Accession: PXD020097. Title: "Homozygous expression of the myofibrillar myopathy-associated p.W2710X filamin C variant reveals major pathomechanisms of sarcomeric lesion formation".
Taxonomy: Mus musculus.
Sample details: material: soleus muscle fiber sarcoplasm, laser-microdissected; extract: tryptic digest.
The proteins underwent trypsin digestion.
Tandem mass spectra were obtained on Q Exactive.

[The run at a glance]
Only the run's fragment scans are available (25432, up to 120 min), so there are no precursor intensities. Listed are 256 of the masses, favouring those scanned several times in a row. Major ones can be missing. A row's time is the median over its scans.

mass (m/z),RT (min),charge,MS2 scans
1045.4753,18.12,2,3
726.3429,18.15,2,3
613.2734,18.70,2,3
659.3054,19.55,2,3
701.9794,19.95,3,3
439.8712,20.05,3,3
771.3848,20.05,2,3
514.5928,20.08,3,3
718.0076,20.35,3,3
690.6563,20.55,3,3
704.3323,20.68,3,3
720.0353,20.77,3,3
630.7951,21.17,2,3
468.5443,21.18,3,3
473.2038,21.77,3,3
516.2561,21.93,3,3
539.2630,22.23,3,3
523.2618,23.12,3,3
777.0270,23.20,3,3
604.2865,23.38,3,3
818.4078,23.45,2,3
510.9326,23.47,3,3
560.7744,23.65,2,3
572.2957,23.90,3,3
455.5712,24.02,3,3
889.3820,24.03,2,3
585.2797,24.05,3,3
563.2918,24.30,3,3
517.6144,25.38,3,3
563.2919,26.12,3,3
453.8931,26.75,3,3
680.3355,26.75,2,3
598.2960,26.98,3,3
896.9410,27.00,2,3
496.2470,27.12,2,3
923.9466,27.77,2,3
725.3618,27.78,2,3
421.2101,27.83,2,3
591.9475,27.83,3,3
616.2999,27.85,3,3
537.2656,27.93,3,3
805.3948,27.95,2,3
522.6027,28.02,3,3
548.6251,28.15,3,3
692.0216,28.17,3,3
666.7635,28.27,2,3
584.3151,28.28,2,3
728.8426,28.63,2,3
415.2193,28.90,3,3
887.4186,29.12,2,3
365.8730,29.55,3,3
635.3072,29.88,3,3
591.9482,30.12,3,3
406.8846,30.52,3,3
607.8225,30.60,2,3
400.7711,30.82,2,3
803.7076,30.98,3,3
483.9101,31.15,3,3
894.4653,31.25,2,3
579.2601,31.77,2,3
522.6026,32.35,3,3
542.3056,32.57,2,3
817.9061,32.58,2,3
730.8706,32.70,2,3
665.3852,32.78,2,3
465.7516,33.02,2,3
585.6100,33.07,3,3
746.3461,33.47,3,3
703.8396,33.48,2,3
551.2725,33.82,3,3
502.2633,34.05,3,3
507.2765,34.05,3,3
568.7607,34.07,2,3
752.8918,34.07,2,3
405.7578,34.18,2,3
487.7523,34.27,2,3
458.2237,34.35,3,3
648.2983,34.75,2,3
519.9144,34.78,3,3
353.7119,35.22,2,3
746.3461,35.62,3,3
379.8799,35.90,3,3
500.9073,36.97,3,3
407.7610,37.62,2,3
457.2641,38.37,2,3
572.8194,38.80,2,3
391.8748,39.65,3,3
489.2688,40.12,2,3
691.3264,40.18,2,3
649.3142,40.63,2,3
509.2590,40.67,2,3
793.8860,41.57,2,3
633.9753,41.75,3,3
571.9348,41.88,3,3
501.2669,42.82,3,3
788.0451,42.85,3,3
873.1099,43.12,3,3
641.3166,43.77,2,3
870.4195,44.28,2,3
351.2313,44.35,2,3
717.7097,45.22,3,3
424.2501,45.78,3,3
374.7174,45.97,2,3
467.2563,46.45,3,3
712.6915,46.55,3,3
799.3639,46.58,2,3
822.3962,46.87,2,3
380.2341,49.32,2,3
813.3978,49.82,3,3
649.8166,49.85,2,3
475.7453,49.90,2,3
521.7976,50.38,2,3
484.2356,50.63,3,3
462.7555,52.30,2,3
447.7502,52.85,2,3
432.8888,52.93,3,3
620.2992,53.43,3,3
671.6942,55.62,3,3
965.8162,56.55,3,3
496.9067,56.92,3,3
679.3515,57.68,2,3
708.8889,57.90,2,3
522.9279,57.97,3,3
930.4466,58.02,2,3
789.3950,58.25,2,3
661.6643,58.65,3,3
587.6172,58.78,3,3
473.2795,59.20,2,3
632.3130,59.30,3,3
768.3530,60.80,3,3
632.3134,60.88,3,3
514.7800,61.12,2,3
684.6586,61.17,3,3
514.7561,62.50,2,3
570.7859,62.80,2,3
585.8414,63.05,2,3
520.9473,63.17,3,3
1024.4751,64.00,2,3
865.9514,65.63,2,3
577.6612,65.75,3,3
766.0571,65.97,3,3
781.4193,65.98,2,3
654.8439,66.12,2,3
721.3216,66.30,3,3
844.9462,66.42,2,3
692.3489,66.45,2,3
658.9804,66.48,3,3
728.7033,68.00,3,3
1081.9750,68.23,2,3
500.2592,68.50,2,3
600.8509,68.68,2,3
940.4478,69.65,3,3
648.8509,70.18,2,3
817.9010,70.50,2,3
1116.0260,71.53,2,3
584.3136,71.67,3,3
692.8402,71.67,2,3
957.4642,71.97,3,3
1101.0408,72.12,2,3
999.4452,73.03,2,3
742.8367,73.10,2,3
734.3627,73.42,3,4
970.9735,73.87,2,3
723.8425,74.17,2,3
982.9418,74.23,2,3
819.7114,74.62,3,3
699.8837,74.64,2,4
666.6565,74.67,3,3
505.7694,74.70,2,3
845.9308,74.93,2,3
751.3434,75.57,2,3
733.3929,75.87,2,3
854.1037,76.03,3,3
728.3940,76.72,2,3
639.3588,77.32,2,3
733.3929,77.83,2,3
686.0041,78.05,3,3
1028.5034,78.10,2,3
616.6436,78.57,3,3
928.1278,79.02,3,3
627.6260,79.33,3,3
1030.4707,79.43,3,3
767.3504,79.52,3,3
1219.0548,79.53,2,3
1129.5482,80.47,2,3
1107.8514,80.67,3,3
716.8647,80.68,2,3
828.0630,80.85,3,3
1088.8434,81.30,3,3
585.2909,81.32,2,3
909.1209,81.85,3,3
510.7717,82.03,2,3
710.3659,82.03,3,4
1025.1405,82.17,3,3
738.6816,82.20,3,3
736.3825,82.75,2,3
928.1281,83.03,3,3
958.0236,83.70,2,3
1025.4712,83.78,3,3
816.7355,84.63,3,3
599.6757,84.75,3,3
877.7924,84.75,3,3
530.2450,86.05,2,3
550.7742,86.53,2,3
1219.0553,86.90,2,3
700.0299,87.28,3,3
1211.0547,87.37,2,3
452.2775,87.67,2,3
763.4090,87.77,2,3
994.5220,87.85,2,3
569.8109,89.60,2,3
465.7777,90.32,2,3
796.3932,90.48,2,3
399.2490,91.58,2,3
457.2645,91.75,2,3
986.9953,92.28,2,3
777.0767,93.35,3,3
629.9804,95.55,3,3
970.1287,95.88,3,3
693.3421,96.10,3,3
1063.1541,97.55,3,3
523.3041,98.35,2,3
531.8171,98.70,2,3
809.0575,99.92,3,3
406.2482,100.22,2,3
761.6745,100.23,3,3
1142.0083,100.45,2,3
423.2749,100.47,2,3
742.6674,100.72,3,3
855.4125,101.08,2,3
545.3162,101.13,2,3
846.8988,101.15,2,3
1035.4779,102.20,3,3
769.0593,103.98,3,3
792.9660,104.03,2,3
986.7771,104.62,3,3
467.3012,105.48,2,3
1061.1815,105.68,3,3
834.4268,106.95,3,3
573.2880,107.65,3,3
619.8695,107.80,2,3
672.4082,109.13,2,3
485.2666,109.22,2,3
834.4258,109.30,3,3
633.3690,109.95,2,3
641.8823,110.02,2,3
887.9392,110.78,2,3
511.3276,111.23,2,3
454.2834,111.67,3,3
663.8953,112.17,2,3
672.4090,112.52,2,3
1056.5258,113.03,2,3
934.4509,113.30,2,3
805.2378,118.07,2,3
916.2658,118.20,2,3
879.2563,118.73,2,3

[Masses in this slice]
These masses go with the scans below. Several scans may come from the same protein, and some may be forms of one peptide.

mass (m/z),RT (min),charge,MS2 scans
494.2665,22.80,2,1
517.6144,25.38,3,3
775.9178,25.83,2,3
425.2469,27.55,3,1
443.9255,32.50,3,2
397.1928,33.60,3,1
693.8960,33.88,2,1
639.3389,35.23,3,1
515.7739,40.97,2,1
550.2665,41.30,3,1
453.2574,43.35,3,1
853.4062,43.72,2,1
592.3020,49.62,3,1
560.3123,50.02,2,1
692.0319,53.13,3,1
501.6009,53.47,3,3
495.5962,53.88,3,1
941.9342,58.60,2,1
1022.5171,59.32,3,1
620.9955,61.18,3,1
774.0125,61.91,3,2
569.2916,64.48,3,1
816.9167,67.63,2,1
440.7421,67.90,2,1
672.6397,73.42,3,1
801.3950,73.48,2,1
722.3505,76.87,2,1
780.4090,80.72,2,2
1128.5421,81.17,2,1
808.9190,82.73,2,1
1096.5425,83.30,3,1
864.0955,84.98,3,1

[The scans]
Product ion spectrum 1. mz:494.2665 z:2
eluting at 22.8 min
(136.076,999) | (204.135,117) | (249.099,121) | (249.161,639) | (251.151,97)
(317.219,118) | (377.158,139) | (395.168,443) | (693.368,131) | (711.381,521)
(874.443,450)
Possible sequences:
* LYEQHLGK (firm, 99%)
Source protein: Myosin-2 (Myh2, G3UW82) (or a close relative)
Fragment ions: {"136.076": "Imm-Y", "249.161": "a2", "711.381": "y6", "874.443": "y7", "395.168": "int. EQH", "377.158": "int. EQH-H2O", "693.368": "y6-H2O", "317.219": "y3", "204.135": "y2", "251.151": "int. HL"}

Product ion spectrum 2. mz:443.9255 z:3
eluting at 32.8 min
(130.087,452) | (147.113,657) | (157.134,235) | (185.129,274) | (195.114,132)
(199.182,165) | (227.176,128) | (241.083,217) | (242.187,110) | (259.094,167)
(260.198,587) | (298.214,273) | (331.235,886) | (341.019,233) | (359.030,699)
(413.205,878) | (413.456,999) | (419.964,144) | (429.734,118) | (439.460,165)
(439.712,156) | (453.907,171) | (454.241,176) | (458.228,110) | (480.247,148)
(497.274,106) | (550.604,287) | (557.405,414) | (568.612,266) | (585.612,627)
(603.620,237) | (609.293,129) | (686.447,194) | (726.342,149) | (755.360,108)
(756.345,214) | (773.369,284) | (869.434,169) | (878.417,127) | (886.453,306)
Possible sequences:
* KKEEEELIALK (firm, 99%)
Source protein: Troponin T, fast skeletal muscle (Tnnt3, Q9QZ47) (or a close relative)
Fragment ions: {"331.235": "y3", "147.113": "y1", "260.198": "y2", "130.087": "y1-NH3", "557.405": "y5", "886.453": "b7", "773.369": "b6", "298.214": "int. LIA", "756.345": "b6-NH3", "686.447": "y6", "869.434": "b7-NH3", "242.187": "y2-H2O", "755.360": "b6-H2O", "497.274": "b4-H2O"}

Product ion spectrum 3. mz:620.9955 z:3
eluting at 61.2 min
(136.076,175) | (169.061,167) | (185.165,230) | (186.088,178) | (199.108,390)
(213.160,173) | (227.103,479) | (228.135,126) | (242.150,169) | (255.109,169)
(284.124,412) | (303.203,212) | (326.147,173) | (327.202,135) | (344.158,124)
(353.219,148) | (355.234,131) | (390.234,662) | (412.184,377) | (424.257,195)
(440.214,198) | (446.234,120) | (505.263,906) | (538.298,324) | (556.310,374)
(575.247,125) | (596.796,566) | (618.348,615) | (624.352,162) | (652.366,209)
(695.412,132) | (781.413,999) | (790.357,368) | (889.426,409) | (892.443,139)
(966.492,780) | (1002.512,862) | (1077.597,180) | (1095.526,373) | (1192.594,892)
Possible sequences:
* VLNASAIPEGQYIDSK[Formyl]K (good, 85%)
Source protein: Myosin-2 (Myh2, G3UW82)
Fragment ions: {"781.413": "y6", "505.263": "y4", "1192.594": "y10", "966.492": "y8", "390.234": "y3", "618.348": "y5", "596.796": "y10²⁺", "227.103": "int. PE", "284.124": "int. PEG", "199.108": "int. PE-CO", "412.184": "int. PEGQ", "556.310": "b6", "1095.526": "y9", "538.298": "b6-H2O", "185.165": "a2", "303.203": "y2", "652.366": "b7-NH3", "186.088": "int. NA", "136.076": "Imm-Y", "213.160": "b2", "892.443": "y7-NH3", "327.202": "b3", "228.135": "int. LN", "575.247": "int. PEGQY", "344.158": "int. NASA", "446.234": "y7-H2O²⁺"}

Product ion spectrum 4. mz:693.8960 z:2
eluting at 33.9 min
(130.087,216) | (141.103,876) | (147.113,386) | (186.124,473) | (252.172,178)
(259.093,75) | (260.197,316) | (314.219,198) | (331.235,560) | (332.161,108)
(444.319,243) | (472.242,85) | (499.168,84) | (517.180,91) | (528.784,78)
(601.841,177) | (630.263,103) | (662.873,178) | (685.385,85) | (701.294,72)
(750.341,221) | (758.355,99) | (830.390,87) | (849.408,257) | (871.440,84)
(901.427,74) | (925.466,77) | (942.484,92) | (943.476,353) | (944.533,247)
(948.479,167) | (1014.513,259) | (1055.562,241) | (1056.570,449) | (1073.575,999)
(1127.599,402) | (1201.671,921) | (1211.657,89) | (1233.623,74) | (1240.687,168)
Relative to scan 2, the neutral mass is about 57.02 Da heavier. The peaks in common include scan 2's y1, y2 and y3. Shifted by that mass: scan 2's b6 to 830.390, b7 to 943.476.
Possible sequences:
* [Carbamidomethyl]-KKEEEELIALK (fair, 70%)
* K[Carbamidomethyl]KEEEELIALK (speculative, 20%)
Source protein: Troponin T, fast skeletal muscle (Tnnt3, Q9QZ47) (or a close relative)
Fragment ions under the best match: {"1073.575": "y9", "1201.671": "y10", "331.235": "y3", "186.124": "b1", "1056.570": "b8", "1127.599": "b9", "147.113": "y1", "943.476": "b7", "260.197": "y2", "944.533": "y8", "444.319": "y4", "1055.562": "y9-H2O", "130.087": "y1-NH3", "314.219": "b2", "1240.687": "b10", "517.180": "int. EEEE", "830.390": "b6", "472.242": "b7²⁺", "685.385": "precursor-NH3²⁺", "528.784": "b8²⁺", "925.466": "b7-H2O", "259.093": "int. EE"}

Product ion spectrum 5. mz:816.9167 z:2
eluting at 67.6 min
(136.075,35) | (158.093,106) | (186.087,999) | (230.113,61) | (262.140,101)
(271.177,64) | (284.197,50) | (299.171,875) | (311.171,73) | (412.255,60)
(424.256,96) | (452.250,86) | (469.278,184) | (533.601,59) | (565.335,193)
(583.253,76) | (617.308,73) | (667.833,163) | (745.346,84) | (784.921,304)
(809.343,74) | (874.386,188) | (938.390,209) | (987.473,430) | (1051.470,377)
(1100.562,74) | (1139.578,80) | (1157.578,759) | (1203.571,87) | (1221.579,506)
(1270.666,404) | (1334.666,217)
Possible sequences:
* [Carbamidomethyl]-AGLLGLLEEM[Oxidation]RDDK (fair, 65%)
Source protein: Myosin-2 (Myh2, G3UW82) (or a close relative), if the peptide is right
Fragment ions: {"186.087": "b2", "299.171": "b3", "1157.578": "y10-CH4SO", "1221.579": "y10", "987.473": "y8-CH4SO", "1270.666": "y11-CH4SO", "1051.470": "y8", "784.921": "precursor-CH4SO²⁺", "1334.666": "y11", "938.390": "y7", "874.386": "y7-CH4SO", "469.278": "b5", "667.833": "y11²⁺", "158.093": "a2", "262.140": "y2", "1203.571": "y10-H2O", "745.346": "y6-CH4SO", "809.343": "y6", "1100.562": "b10", "271.177": "a3", "412.255": "b4", "284.197": "int. GLL"}

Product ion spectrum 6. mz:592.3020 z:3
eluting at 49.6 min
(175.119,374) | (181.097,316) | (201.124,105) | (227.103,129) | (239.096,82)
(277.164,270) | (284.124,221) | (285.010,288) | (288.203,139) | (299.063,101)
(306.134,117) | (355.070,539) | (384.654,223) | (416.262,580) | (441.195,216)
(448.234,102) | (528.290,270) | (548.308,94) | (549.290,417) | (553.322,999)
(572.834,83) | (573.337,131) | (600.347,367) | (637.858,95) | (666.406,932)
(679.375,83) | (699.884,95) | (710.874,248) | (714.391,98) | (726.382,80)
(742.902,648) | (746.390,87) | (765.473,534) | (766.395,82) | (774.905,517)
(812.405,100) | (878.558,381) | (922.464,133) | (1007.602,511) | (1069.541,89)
Possible sequences:
* [Formyl]-TPGAM[Oxidation]EHELVLHQLR (fair, 75%)
* T[Formyl]PGAM[Oxidation]EHELVLHQLR (speculative, 10%)
Source protein: Myosin-2 (Myh2, G3UW82) (or a close relative)
Fragment ions under the best match: {"553.322": "y4", "666.406": "y5", "742.902": "y13-CH4SO²⁺", "416.262": "y3", "765.473": "y6", "774.905": "y13²⁺", "1007.602": "y8", "549.290": "y14³⁺", "878.558": "y7", "175.119": "y1", "277.164": "y4²⁺", "710.874": "y11²⁺", "384.654": "b7²⁺", "284.124": "b3", "288.203": "y2", "227.103": "b2", "714.391": "y12-CH4SO²⁺", "746.390": "y12²⁺", "572.834": "y9²⁺", "766.395": "y13-NH3²⁺"}

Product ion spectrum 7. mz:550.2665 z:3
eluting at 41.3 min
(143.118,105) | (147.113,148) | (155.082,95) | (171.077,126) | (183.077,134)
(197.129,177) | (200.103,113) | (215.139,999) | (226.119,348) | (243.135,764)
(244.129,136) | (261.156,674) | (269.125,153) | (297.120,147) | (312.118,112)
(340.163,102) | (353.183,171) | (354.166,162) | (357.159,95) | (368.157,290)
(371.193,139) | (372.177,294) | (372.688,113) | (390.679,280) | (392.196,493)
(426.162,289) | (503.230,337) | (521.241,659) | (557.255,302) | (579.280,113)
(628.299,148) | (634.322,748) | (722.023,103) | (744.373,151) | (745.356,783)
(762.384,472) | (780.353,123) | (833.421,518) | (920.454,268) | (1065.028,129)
Possible sequences:
* LEEAGGATSAQIEMNK (firm, 99%)
Source protein: Myosin-2 (Myh2, G3UW82) (or a close relative)
Fragment ions: {"215.139": "a2", "745.356": "y6-NH3", "243.135": "b2", "634.322": "y5", "261.156": "y2", "521.241": "y4", "833.421": "y7", "392.196": "y3", "762.384": "y6", "503.230": "y4-H2O", "557.255": "b6", "372.177": "b3", "920.454": "y8", "353.183": "int. QIE-H2O", "354.166": "b3-H2O", "744.373": "y6-H2O", "628.299": "b7", "147.113": "y1", "371.193": "int. QIE", "244.129": "y2-NH3", "200.103": "int. AQ", "372.688": "y6-H2O²⁺"}

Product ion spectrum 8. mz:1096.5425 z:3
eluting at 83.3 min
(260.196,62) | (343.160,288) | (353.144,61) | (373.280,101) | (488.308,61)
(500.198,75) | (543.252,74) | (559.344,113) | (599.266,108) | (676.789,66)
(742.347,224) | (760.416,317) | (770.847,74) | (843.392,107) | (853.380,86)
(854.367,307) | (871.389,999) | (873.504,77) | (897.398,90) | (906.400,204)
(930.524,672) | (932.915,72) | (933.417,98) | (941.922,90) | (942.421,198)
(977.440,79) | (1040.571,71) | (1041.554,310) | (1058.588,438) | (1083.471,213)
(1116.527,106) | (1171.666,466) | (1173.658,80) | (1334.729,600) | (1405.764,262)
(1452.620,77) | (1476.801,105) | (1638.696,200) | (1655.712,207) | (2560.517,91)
Possible sequences: unassigned

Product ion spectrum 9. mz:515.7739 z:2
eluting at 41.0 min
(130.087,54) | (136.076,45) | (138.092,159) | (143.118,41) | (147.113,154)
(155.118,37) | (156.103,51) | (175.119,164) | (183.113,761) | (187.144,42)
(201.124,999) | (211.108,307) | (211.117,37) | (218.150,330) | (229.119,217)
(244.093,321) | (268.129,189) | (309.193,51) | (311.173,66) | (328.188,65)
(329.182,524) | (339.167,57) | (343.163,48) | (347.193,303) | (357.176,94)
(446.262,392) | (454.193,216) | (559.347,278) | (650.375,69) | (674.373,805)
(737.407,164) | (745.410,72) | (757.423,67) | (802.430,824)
Possible sequences:
* EVGADLVEAK (firm, 99%)
Source protein: AMP deaminase 1 (Ampd1, Q3V1D3)
Fragment ions: {"201.124": "a2", "802.430": "y8", "674.373": "y6", "329.182": "y3-H2O", "446.262": "y4", "218.150": "y2", "244.093": "int. GAD", "211.108": "b2-H2O", "347.193": "y3", "559.347": "y5", "229.119": "b2", "454.193": "b5-H2O", "268.129": "b3-H2O", "147.113": "y1", "357.176": "b4", "745.410": "y7", "328.188": "int. DLV", "339.167": "b4-H2O", "130.087": "y1-NH3", "343.163": "int. VGAD"}

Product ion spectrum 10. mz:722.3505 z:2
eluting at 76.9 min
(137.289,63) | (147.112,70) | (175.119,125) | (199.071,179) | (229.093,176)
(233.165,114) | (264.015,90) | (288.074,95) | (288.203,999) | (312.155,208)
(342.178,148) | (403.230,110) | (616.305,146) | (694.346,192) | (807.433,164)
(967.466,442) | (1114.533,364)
Possible sequences:
* ESIFC[Carbamidomethyl]IQYN[Deamidated]IR (firm, 99%)
Source protein: Myosin-2 (Myh2, G3UW82) (or a close relative)
Fragment ions: {"288.203": "y2", "967.466": "y7", "1114.533": "y8", "312.155": "b3-H2O", "694.346": "y5", "199.071": "b2-H2O", "807.433": "y6", "175.119": "y1", "403.230": "y3"}

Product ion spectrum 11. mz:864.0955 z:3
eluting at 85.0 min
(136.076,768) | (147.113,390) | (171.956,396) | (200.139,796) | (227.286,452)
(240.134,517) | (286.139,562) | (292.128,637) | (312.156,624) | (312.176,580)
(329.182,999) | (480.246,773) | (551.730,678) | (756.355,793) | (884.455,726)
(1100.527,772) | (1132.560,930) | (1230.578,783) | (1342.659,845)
Possible sequences:
* AKELWDTLYQLETDKFEFGEK (good, 90%)
Source protein: Troponin T, fast skeletal muscle (Tnnt3, Q9QZ47)
Fragment ions: {"329.182": "b3", "1342.659": "y11", "200.139": "b2", "756.355": "y6", "480.246": "y4", "1100.527": "y9", "136.076": "Imm-Y", "884.455": "y7", "292.128": "int. YQ", "312.156": "b3-NH3", "147.113": "y1"}

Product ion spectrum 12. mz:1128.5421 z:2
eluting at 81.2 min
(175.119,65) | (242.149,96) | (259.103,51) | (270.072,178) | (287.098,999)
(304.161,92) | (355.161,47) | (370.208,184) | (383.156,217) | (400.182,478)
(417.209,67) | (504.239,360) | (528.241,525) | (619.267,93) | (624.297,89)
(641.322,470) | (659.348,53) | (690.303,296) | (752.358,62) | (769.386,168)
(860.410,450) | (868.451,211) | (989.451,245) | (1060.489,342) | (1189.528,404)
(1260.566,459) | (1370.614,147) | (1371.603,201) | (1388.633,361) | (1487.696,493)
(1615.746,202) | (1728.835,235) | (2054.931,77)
Possible sequences:
* [Carbamidomethyl]-NDLQLQVQAEAEGLADAEER (tentative, 50%)
* ND[Carbamidomethyl]LQLQVQAEAEGLADAEER (speculative, 20%)
Source protein: Myosin-2 (Myh2, G3UW82), if the peptide is right
Fragment ions under the best match: {"287.098": "b2", "528.241": "b4", "1487.696": "y14", "400.182": "b3", "641.322": "b5", "1260.566": "y12", "860.410": "y8", "1189.528": "y11", "1388.633": "y13", "504.239": "y4", "1060.489": "y10", "690.303": "y6", "989.451": "y9", "1728.835": "y16", "383.156": "b3-NH3", "868.451": "b7", "1615.746": "y15", "1371.603": "y13-NH3", "370.208": "int. QLQ", "270.072": "b2-NH3", "769.386": "b6", "1370.614": "y13-H2O", "242.149": "int. LQ", "619.267": "y5", "304.161": "y2", "624.297": "b5-NH3", "175.119": "y1", "752.358": "b6-NH3", "259.103": "a2"}

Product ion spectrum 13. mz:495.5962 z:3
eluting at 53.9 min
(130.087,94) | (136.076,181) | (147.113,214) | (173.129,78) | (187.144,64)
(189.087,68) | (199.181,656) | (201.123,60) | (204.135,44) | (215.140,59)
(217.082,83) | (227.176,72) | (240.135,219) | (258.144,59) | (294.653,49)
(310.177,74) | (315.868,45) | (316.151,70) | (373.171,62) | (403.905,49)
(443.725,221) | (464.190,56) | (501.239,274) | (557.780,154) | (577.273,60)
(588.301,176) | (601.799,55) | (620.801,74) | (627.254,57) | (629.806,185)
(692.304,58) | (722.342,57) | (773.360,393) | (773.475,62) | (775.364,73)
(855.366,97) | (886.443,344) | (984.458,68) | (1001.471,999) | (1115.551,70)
Possible sequences:
* LLGSIDID[Dehydrated]HTQYK (tentative, 60%)
* LLGSIDIDHT[Dehydrated]QYK (speculative, 30%)
Source protein: Myosin-2 (Myh2, G3UW82) (or a close relative)
Fragment ions under the best match: {"1001.471": "y8", "199.181": "a2", "773.360": "y6", "886.443": "y7", "501.239": "y8²⁺", "443.725": "y7²⁺", "240.135": "int. LGS-H2O", "147.113": "y1", "629.806": "y11²⁺", "136.076": "Imm-Y", "557.780": "y9²⁺", "130.087": "y1-NH3", "173.129": "int. SI-CO", "310.177": "y2", "620.801": "y11-H2O²⁺", "227.176": "b2", "316.151": "int. SID", "373.171": "int. GSID", "201.123": "int. SI", "258.144": "int. LGS", "464.190": "int. D[Dehydrated]HTQ"}

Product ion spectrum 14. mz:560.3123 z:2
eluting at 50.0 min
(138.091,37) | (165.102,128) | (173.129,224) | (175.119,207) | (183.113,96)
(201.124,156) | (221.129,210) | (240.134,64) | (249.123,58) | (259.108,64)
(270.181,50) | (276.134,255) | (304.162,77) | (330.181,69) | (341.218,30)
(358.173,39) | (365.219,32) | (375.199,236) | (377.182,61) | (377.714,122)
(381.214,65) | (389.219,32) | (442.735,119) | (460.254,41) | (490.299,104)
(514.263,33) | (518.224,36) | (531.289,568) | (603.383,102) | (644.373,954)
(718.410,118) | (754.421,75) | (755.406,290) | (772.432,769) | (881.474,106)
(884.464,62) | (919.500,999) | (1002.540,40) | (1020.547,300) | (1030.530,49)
Possible sequences:
* VTFQLK[Formyl]AER (good, 90%)
Source protein: Myosin-2 (Myh2, G3UW82) (or a close relative)
Fragment ions: {"919.500": "y7", "644.373": "y5", "772.432": "y6", "531.289": "y4", "1020.547": "y8", "755.406": "y6-NH3", "276.134": "int. FQ", "375.199": "y3", "173.129": "a2", "221.129": "int. TF-CO", "175.119": "y1", "201.124": "b2", "377.714": "y6-H2O²⁺", "183.113": "b2-H2O", "304.162": "y2", "754.421": "y6-H2O", "330.181": "b3-H2O", "377.182": "int. TFQ", "249.123": "int. TF", "270.181": "int. LK[Formyl]", "460.254": "y7²⁺", "1002.540": "y8-H2O", "358.173": "y3-NH3", "514.263": "y4-NH3", "389.219": "int. FQL", "341.218": "int. LK[Formyl]A"}

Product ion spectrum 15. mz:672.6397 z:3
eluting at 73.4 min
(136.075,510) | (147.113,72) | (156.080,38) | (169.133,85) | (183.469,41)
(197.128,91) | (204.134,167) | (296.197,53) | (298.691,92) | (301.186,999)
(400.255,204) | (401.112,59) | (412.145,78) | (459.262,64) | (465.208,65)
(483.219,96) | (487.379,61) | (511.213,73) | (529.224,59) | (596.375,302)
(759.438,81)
Possible sequences:
* EAGDGVFEC[Carbamidomethyl]EYYPVVPGK (good, 90%)
Source protein: Filamin-C (Flnc, Q8VHX6)
Fragment ions: {"301.186": "y3", "136.075": "Imm-Y", "596.375": "y6", "400.255": "y4", "204.134": "y2", "298.691": "y6²⁺", "197.128": "int. PV", "169.133": "int. PV-CO", "759.438": "y7", "412.145": "b5-H2O", "511.213": "b6-H2O", "147.113": "y1", "459.262": "int. YPVV", "529.224": "b6", "296.197": "int. PVV"}

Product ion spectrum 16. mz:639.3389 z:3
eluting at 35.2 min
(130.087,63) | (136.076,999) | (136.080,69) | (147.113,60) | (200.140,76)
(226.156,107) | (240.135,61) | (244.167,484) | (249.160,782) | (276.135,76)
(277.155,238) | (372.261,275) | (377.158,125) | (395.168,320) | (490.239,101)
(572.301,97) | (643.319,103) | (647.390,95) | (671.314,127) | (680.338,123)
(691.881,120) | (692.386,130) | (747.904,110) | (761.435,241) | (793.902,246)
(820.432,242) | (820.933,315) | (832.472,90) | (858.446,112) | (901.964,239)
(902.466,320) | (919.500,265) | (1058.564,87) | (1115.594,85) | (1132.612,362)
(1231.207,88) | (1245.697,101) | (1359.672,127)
Possible sequences:
* LYEQHLGK[Formyl]SANFQKPK (good, 90%)
Source protein: Myosin-2 (Myh2, G3UW82)
Fragment ions: {"136.076": "Imm-Y", "249.160": "a2", "244.167": "y2", "1132.612": "y10", "395.168": "int. EQH", "902.466": "y8-NH3", "820.933": "y14²⁺ M+1", "372.261": "y3", "919.500": "y8", "820.432": "y14²⁺", "761.435": "y6", "901.964": "y15²⁺", "277.155": "b2", "692.386": "y12²⁺ M+1", "671.314": "b5", "377.158": "int. EQH-H2O", "691.881": "y12²⁺", "226.156": "y2-H2O", "643.319": "a5", "1245.697": "y11", "647.390": "y5", "832.472": "y7", "1058.564": "y9-NH3", "1115.594": "y10-NH3", "276.135": "int. FQ", "130.087": "y1-NH3", "147.113": "y1"}

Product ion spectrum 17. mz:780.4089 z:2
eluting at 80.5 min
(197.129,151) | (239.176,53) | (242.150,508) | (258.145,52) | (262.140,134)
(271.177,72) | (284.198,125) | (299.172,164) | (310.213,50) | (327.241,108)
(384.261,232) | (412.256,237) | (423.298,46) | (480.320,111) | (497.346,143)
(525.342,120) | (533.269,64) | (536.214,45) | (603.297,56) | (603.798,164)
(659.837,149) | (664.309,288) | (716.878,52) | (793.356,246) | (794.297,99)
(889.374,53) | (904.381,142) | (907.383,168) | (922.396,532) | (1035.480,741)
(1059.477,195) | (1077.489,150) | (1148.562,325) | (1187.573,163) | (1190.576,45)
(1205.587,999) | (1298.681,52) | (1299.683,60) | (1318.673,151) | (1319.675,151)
Possible sequences:
* AGLLGLLEEMRDDK (firm, 99%)
Source protein: Myosin-2 (Myh2, G3UW82) (or a close relative)
Fragment ions: {"1205.587": "y10", "1035.480": "y8", "922.396": "y7", "242.150": "b3", "1148.562": "y9", "664.309": "y5", "793.356": "y6", "412.256": "b5", "384.261": "a5", "1187.573": "y10-H2O", "1319.675": "y11 M+1", "1318.673": "y11", "659.837": "y11²⁺", "497.346": "a6", "904.381": "y7-H2O", "262.140": "y2", "284.198": "int. GLL", "525.342": "b6", "533.269": "y4", "1299.683": "b12 M+1", "603.297": "y10²⁺", "1298.681": "b12"}

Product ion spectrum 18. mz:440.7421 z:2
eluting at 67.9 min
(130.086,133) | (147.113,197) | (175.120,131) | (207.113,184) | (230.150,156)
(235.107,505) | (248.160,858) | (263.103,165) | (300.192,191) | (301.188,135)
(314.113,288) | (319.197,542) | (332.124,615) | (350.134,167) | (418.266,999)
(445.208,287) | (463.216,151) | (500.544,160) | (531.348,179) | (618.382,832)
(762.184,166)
Possible sequences:
* [Formyl]-SFSLVATK (good, 90%)
Source protein: Tropomodulin-4 (Tmod4, Q9JLH8)
Fragment ions: {"418.266": "y4", "248.160": "y2", "618.382": "y6", "332.124": "b3-H2O", "319.197": "y3", "235.107": "a2", "445.208": "b4-H2O", "147.113": "y1", "300.192": "int. SLV", "531.348": "y5", "350.134": "b3", "263.103": "b2", "230.150": "y2-H2O", "463.216": "b4", "301.188": "y3-H2O", "130.086": "y1-NH3"}

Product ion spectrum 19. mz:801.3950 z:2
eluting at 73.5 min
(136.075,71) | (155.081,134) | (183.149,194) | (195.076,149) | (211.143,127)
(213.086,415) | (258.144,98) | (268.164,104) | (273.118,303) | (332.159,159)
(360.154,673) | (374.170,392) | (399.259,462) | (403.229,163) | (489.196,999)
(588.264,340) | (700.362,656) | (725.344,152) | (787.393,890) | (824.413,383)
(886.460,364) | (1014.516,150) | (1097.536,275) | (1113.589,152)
Possible sequences:
* [Formyl]-SPFEVQVSPEAGAQK (good, 90%)
Source protein: Filamin-C (Flnc, Q8VHX6)
Fragment ions: {"489.196": "b4", "787.393": "y8", "360.154": "b3", "700.362": "y7", "213.086": "b2", "374.170": "int. PFE", "886.460": "y9", "588.264": "b5", "403.229": "y4", "332.159": "a3", "1113.589": "y11", "1014.516": "y10", "195.076": "b2-H2O", "258.144": "y2-NH3"}

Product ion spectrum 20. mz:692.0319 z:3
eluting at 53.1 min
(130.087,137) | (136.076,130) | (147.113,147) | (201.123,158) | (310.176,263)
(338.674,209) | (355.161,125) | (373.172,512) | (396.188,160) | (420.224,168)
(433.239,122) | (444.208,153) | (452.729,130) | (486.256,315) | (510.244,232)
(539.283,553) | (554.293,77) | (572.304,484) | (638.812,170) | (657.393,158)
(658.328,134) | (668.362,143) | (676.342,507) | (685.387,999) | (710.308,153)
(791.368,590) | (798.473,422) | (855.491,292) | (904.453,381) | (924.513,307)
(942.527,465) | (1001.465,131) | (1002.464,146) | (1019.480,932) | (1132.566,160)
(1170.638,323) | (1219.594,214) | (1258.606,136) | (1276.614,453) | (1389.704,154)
Possible sequences:
* [Formyl]-KASEKLLGSIDIDHTQYK (fair, 80%)
* KASEK[Formyl]LLGSIDIDHTQYK (speculative, 5%)
Source protein: Myosin-2 (Myh2, G3UW82) (or a close relative)
Fragment ions under the best match: {"685.387": "b6", "1019.480": "y8", "791.368": "y6", "539.283": "y4", "373.172": "int. GSID", "676.342": "y5", "572.304": "b5", "942.527": "b9", "1276.614": "y11", "798.473": "b7", "904.453": "y7", "1170.638": "b11", "924.513": "b9-H2O", "855.491": "b8", "310.176": "y2", "510.244": "y8²⁺", "1219.594": "y10", "338.674": "y5²⁺", "638.812": "y11²⁺", "420.224": "y3-H2O", "1132.566": "y9", "396.188": "y6²⁺", "657.393": "a6", "201.123": "int. SI", "1389.704": "y12", "444.208": "b4", "147.113": "y1", "1002.464": "y8-H2O M+1", "668.362": "b6-NH3", "130.087": "y1-NH3", "1258.606": "y11-H2O", "658.328": "y5-H2O", "1001.465": "y8-H2O", "136.076": "Imm-Y", "452.729": "y7²⁺", "554.293": "b5-H2O"}

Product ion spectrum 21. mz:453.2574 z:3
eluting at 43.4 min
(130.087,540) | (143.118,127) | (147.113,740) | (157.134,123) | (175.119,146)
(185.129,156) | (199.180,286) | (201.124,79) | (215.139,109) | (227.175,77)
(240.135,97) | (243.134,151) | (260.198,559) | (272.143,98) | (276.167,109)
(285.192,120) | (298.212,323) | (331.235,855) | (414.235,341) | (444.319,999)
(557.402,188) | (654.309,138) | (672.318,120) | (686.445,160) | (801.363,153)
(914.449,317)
Possible sequences:
* KK[Formyl]EEEELIALK (tentative, 45%)
* K[Formyl]KEEEELIALK (speculative, 25%)
* [Formyl]-KKEEEELIALK (speculative, 15%)
Source protein: Troponin T, fast skeletal muscle (Tnnt3, Q9QZ47) (or a close relative)
Fragment ions under the best match: {"444.319": "y4", "331.235": "y3", "147.113": "y1", "260.198": "y2", "130.087": "y1-NH3", "414.235": "b3", "298.212": "int. LIA", "914.449": "b7", "199.180": "int. LI-CO", "557.402": "y5", "686.445": "y6", "185.129": "int. IA", "801.363": "b6", "243.134": "int. EL", "654.309": "b5-H2O", "157.134": "int. IA-CO", "285.192": "b2", "672.318": "b5", "215.139": "int. EL-CO", "272.143": "b4²⁺", "227.175": "int. LI"}

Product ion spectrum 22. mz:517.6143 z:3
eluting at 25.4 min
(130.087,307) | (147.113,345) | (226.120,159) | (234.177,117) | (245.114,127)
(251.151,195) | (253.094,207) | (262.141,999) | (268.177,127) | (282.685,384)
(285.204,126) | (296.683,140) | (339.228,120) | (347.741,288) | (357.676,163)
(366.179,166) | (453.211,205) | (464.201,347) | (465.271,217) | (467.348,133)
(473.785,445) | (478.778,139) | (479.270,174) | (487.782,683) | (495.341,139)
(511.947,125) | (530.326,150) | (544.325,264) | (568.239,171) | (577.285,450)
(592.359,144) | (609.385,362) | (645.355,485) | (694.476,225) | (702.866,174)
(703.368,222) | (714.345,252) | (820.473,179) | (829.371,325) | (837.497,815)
Possible sequences:
* RKPLNIDHLSDDK (firm, 99%)
Source protein: Troponin T, fast skeletal muscle (Tnnt3, Q9QZ47)
Fragment ions: {"262.141": "y2", "837.497": "b7", "487.782": "b8²⁺", "645.355": "b11²⁺", "577.285": "y5", "609.385": "b5", "464.201": "y4", "147.113": "y1", "829.371": "y7", "130.087": "y1-NH3", "544.325": "b9²⁺", "714.345": "y6", "703.368": "b12²⁺ M+1", "253.094": "int. DH", "453.211": "int. DHLS", "251.151": "int. HL", "820.473": "b7-NH3", "479.270": "b8-NH3²⁺", "702.866": "b12²⁺", "366.179": "int. IDH", "357.676": "y6²⁺", "592.359": "b5-NH3", "296.683": "b5-NH3²⁺", "495.341": "b4", "478.778": "b8-H2O²⁺", "467.348": "a4", "245.114": "y2-NH3", "268.177": "b2-NH3", "285.204": "b2"}

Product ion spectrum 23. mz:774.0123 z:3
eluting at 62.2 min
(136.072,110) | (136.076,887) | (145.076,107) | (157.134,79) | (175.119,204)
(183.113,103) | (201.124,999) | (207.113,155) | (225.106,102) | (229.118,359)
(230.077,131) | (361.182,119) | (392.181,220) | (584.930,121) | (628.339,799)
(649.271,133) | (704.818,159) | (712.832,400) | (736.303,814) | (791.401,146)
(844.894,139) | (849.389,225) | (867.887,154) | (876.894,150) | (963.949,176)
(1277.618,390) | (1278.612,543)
Possible sequences: unidentified

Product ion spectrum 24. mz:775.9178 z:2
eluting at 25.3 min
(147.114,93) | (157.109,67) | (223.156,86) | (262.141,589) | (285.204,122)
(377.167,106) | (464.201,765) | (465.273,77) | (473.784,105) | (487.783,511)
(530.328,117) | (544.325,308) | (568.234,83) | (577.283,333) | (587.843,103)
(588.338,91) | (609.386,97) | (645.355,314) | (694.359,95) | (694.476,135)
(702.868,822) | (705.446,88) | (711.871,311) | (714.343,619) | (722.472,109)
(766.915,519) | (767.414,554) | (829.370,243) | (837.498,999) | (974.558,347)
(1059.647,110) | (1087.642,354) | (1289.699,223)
Same neutral mass as scan 22, in a different charge state and at about the same time. The peaks in common include that scan's b11²⁺, b12²⁺, y1, y2, y4, y5, y6 and y7.
Possible sequences:
* RKPLNIDHLSDDK (firm, 99%)
Source protein: Troponin T, fast skeletal muscle (Tnnt3, Q9QZ47)
Fragment ions: {"837.498": "b7", "702.868": "b12²⁺", "464.201": "y4", "714.343": "y6", "262.141": "y2", "767.414": "precursor-NH3²⁺", "766.915": "precursor-H2O²⁺", "487.783": "b8²⁺", "1087.642": "b9", "974.558": "b8", "577.283": "y5", "645.355": "b11²⁺", "544.325": "b9²⁺", "829.370": "y7", "1289.699": "b11", "694.476": "a6", "285.204": "b2", "1059.647": "a9", "722.472": "b6", "377.167": "y3", "587.843": "b10²⁺", "609.386": "b5", "694.359": "b12-NH3²⁺", "147.114": "y1", "705.446": "b6-NH3"}

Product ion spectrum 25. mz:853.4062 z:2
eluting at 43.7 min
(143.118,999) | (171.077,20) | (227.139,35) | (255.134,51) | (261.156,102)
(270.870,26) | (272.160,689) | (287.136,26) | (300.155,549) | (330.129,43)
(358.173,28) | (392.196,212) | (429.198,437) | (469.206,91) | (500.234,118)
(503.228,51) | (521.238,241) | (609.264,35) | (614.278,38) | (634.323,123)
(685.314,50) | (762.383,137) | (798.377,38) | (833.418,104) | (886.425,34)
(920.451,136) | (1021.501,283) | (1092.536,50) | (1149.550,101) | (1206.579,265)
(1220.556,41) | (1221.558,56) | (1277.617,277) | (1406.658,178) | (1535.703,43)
Relative to scan 7, the neutral mass is about 57.02 Da heavier. The peaks in common include scan 7's y2, y3, y4, y5, y6, y7 and y8. Shifted by that mass: that scan's b2 to 300.155, b3 to 429.198, b6 to 614.278, b7 to 685.314.
Possible sequences:
* [Carbamidomethyl]-LEEAGGATSAQIEMNK (good, 85%)
Source protein: Myosin-2 (Myh2, G3UW82) (or a close relative)
Fragment ions: {"143.118": "a1", "272.160": "a2", "300.155": "b2", "429.198": "b3", "1021.501": "y9", "1277.617": "y13", "1206.579": "y12", "521.238": "y4", "392.196": "y3", "1406.658": "y14", "762.383": "y6", "920.451": "y8", "634.323": "y5", "500.234": "b4", "833.418": "y7", "261.156": "y2", "1149.550": "y11", "503.228": "y4-H2O", "1092.536": "y10", "685.314": "b7", "1535.703": "y15", "330.129": "int. EEA", "614.278": "b6", "287.136": "int. SAQ"}

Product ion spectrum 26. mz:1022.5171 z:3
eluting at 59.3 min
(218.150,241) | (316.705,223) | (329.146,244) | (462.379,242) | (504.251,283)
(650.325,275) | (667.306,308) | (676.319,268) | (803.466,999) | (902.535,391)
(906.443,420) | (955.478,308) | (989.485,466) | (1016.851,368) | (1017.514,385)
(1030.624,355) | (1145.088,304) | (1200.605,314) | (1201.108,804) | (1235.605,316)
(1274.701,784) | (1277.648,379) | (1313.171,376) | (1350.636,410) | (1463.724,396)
Possible sequences:
* ALQEAHQQTLDDLQAEEDKVNTLTK[Formyl]AK (speculative, 25%)
* ALQEAHQQTLDDLQAEEDKVNT[Formyl]LTKAK (speculative, 5%)
* ALQEAHQQTLDDLQAEEDKVNTLT[Formyl]KAK (speculative, 5%)
Source protein: Myosin-2 (Myh2, G3UW82) (or a close relative), if the peptide is right
Fragment ions under the best match: {"803.466": "y7", "1274.701": "y11", "989.485": "b9-H2O", "906.443": "b8", "1350.636": "b12", "1463.724": "b13", "902.535": "y8", "1016.851": "precursor-NH3³⁺", "1030.624": "y9", "1235.605": "b11", "667.306": "b12-NH3²⁺", "504.251": "b9²⁺", "650.325": "b6", "329.146": "int. QEA", "218.150": "y2"}

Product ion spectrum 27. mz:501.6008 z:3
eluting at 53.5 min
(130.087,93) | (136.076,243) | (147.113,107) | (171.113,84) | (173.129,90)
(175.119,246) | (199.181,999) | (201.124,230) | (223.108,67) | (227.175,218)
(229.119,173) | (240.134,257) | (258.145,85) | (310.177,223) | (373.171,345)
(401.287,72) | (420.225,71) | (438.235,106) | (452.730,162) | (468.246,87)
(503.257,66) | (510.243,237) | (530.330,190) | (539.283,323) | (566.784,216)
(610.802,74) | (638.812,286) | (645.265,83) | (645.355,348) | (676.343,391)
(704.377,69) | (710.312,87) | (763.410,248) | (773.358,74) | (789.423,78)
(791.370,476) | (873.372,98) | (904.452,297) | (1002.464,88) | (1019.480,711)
Possible sequences:
* LLGSIDIDHTQYK (firm, 99%)
Source protein: Myosin-2 (Myh2, G3UW82) (or a close relative)
Fragment ions: {"199.181": "a2", "1019.480": "y8", "791.370": "y6", "676.343": "y5", "373.171": "int. GSID", "539.283": "y4", "904.452": "y7", "638.812": "y11²⁺", "240.134": "int. LGS-H2O", "136.076": "Imm-Y", "510.243": "y8²⁺", "201.124": "int. SI", "310.177": "y2", "227.175": "b2", "566.784": "y9²⁺", "229.119": "int. ID", "452.730": "y7²⁺", "147.113": "y1", "438.235": "y3", "130.087": "y1-NH3", "173.129": "int. SI-CO", "258.145": "int. LGS", "171.113": "int. LG", "773.358": "y6-H2O", "420.225": "y3-H2O"}

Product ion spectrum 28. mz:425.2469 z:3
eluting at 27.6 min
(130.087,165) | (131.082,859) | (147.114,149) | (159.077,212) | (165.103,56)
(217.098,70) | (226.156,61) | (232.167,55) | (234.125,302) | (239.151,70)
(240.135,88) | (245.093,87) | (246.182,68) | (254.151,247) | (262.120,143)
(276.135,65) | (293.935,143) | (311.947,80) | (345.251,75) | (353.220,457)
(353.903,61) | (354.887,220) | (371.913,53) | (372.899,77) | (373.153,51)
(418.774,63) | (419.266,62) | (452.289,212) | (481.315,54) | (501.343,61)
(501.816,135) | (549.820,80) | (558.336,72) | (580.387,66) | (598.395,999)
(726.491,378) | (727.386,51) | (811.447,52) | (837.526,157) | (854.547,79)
Possible sequences:
* SANFQKPK[Formyl]VVK (good, 90%)
Source protein: Myosin-2 (Myh2, G3UW82)
Fragment ions: {"598.395": "y5", "131.082": "a2", "353.220": "int. PK[Formyl]V", "726.491": "y6", "234.125": "int. NF-CO", "254.151": "int. PK[Formyl]", "159.077": "b2", "452.289": "int. PK[Formyl]VV", "130.087": "y1-NH3", "837.526": "y7-NH3", "147.114": "y1", "262.120": "int. NF", "549.820": "y9-NH3²⁺", "854.547": "y7", "345.251": "y3", "558.336": "y9²⁺", "246.182": "y2", "276.135": "int. FQ", "419.266": "y7-NH3²⁺", "226.156": "int. KP", "501.343": "y4", "481.315": "int. KPK[Formyl]V"}

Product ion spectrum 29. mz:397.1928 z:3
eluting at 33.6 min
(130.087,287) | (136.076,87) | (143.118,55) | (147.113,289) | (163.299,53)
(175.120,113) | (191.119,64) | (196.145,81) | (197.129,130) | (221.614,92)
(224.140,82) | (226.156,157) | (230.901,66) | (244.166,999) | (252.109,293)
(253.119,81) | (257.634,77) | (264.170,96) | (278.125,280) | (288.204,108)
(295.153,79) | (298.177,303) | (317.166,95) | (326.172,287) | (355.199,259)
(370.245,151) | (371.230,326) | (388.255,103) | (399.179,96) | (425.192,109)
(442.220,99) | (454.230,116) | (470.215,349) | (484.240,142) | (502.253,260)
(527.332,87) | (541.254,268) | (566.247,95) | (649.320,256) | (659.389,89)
Possible sequences:
* GGHFAAFEEPK (firm, 99%)
Source protein: Epoxide hydrolase 1 (Ephx1, Q9D379)
Fragment ions: {"244.166": "y2", "470.215": "b5", "252.109": "b3", "147.113": "y1", "130.087": "y1-NH3", "541.254": "b6", "502.253": "y4", "355.199": "y3-H2O", "649.320": "y5", "226.156": "y2-H2O", "484.240": "y4-H2O", "442.220": "a5", "399.179": "b4"}

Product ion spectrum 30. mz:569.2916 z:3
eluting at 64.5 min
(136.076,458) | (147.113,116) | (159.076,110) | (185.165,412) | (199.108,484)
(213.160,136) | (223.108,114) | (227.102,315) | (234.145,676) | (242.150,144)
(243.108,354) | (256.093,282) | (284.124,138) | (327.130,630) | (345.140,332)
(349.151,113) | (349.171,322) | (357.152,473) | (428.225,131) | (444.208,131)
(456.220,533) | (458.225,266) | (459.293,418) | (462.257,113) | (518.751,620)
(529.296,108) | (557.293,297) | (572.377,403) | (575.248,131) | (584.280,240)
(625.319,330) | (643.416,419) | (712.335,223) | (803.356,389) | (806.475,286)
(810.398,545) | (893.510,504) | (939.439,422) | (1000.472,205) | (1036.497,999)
Possible sequences:
* VLN[Deamidated]ASAIPEGQYIDSK (good, 95%)
Source protein: Myosin-2 (Myh2, G3UW82)
Fragment ions: {"1036.497": "y9", "234.145": "y2", "518.751": "y9²⁺", "810.398": "y7", "199.108": "int. PE-CO", "136.076": "Imm-Y", "939.439": "y8", "185.165": "a2", "345.140": "int. N[Deamidated]ASA", "625.319": "y5", "349.171": "y3", "227.102": "int. PE", "557.293": "b6", "284.124": "int. PEG", "213.160": "b2", "575.248": "int. PEGQY", "147.113": "y1", "462.257": "y4", "349.151": "int. GQY", "159.076": "int. AS", "529.296": "a6"}

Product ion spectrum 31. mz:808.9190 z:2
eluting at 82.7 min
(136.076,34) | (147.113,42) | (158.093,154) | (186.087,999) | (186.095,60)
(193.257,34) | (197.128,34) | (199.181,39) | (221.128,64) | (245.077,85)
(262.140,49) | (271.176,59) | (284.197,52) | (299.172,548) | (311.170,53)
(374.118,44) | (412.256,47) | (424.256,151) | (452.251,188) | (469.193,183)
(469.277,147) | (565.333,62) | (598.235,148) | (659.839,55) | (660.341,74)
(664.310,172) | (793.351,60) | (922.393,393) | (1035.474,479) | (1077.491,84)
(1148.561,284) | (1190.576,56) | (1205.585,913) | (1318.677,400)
Relative to scan 17, the neutral mass is about 57.02 Da heavier. Shared peaks include scan 17's y5, y6, y7, y8, y9, y10, y11 and y11²⁺. Moved by the same mass: scan 17's b3 to 299.172, b5 to 469.277.
Possible sequences:
* [Carbamidomethyl]-AGLLGLLEEMRDDK (fair, 70%)
Source protein: Myosin-2 (Myh2, G3UW82) (or a close relative), if the peptide is right
Fragment ions: {"186.087": "b2", "1205.585": "y10", "299.172": "b3", "1035.474": "y8", "1318.677": "y11", "922.393": "y7", "1148.561": "y9", "664.310": "y5", "158.093": "a2", "469.277": "b5", "660.341": "y11²⁺ M+1", "793.351": "y6", "271.176": "a3", "659.839": "y11²⁺", "284.197": "int. GLL", "262.140": "y2", "412.256": "b4", "147.113": "y1"}

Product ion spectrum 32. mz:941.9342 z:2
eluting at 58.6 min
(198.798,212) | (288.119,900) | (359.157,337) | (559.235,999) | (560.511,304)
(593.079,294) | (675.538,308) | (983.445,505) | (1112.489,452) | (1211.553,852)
Possible sequences:
* [Carbamidomethyl]-TEAAEIVEGEDSAYSVR (speculative, 30%)
* TE[Carbamidomethyl]AAEIVEGEDSAYSVR (speculative, 10%)
Source protein: Filamin-C (Flnc, Q8VHX6), if the peptide is right
Fragment ions under the best match: {"559.235": "b5", "288.119": "b2", "1211.553": "y11", "983.445": "y9", "1112.489": "y10", "359.157": "b3"}

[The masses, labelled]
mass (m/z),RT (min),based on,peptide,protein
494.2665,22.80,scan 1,LYEQHLGK,Myh2 (or a close relative)
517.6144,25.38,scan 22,RKPLNIDHLSDDK,Tnnt3
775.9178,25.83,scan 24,RKPLNIDHLSDDK,Tnnt3
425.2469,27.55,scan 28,SANFQKPK[Formyl]VVK,Myh2
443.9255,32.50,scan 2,KKEEEELIALK,Tnnt3 (or a close relative)
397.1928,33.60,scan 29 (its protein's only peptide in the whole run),GGHFAAFEEPK,Ephx1 (rests on one peptide)
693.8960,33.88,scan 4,[Carbamidomethyl]-KKEEEELIALK (site uncertain),Tnnt3 (or a close relative)
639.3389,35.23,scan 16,LYEQHLGK[Formyl]SANFQKPK,Myh2
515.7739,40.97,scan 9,EVGADLVEAK,Ampd1
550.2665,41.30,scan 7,LEEAGGATSAQIEMNK,Myh2 (or a close relative)
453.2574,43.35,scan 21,KK[Formyl]EEEELIALK (site uncertain),Tnnt3 (or a close relative)
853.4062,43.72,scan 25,[Carbamidomethyl]-LEEAGGATSAQIEMNK,Myh2 (or a close relative)
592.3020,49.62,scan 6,[Formyl]-TPGAM[Oxidation]EHELVLHQLR (site uncertain),Myh2 (or a close relative)
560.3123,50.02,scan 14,VTFQLK[Formyl]AER,Myh2 (or a close relative)
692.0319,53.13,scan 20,[Formyl]-KASEKLLGSIDIDHTQYK (site uncertain),Myh2 (or a close relative)
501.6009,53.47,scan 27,LLGSIDIDHTQYK,Myh2 (or a close relative)
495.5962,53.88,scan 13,LLGSIDID[Dehydrated]HTQYK (site uncertain),Myh2 (or a close relative)
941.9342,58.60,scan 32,[Carbamidomethyl]-TEAAEIVEGEDSAYSVR (only a guess),"Flnc, if the peptide is right"
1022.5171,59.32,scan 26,ALQEAHQQTLDDLQAEEDKVNTLTK[Formyl]AK (only a guess),"Myh2 (or a close relative), if the peptide is right"
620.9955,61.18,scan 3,VLNASAIPEGQYIDSK[Formyl]K,Myh2
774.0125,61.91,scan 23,not assigned,-
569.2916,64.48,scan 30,VLN[Deamidated]ASAIPEGQYIDSK,Myh2
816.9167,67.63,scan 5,[Carbamidomethyl]-AGLLGLLEEM[Oxidation]RDDK (uncertain),"Myh2 (or a close relative), if the peptide is right"
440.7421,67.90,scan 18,[Formyl]-SFSLVATK,Tmod4
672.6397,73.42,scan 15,EAGDGVFEC[Carbamidomethyl]EYYPVVPGK,Flnc
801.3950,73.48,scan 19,[Formyl]-SPFEVQVSPEAGAQK,Flnc
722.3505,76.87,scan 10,ESIFC[Carbamidomethyl]IQYN[Deamidated]IR,Myh2 (or a close relative)
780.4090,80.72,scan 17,AGLLGLLEEMRDDK,Myh2 (or a close relative)
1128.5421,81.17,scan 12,[Carbamidomethyl]-NDLQLQVQAEAEGLADAEER (only a guess),"Myh2, if the peptide is right"
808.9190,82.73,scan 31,[Carbamidomethyl]-AGLLGLLEEMRDDK (uncertain),"Myh2 (or a close relative), if the peptide is right"
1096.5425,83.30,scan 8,not assigned,-
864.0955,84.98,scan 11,AKELWDTLYQLETDKFEFGEK,Tnnt3

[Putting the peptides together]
- Scans 1, 3, 6, 7, 10, 13, 14, 16, 17, 20, 25, 27, 28 and 30: 12 peptides of Myosin-2 (Myh2, G3UW82). These scans cover residues 276-284, 555-573, 687-701, 731-764, 774-787, 816-826 and 1157-1172 of its 1942 residues. 8 of the peptides could also come from a close relative. Scans 5, 12, 26 and 31 may belong here too.
- Scans 2, 4, 11, 21, 22 and 24: 3 peptides of Troponin T, fast skeletal muscle (Tnnt3, Q9QZ47). These scans cover residues 97-107, 197-209 and 214-234 of its 272 residues. 1 of the peptides could also come from a close relative.
- Scans 15 and 19: 2 peptides of Filamin-C (Flnc, Q8VHX6). These scans cover residues 528-545 and 560-574 of its 2726 residues. Scan 32 may belong here too.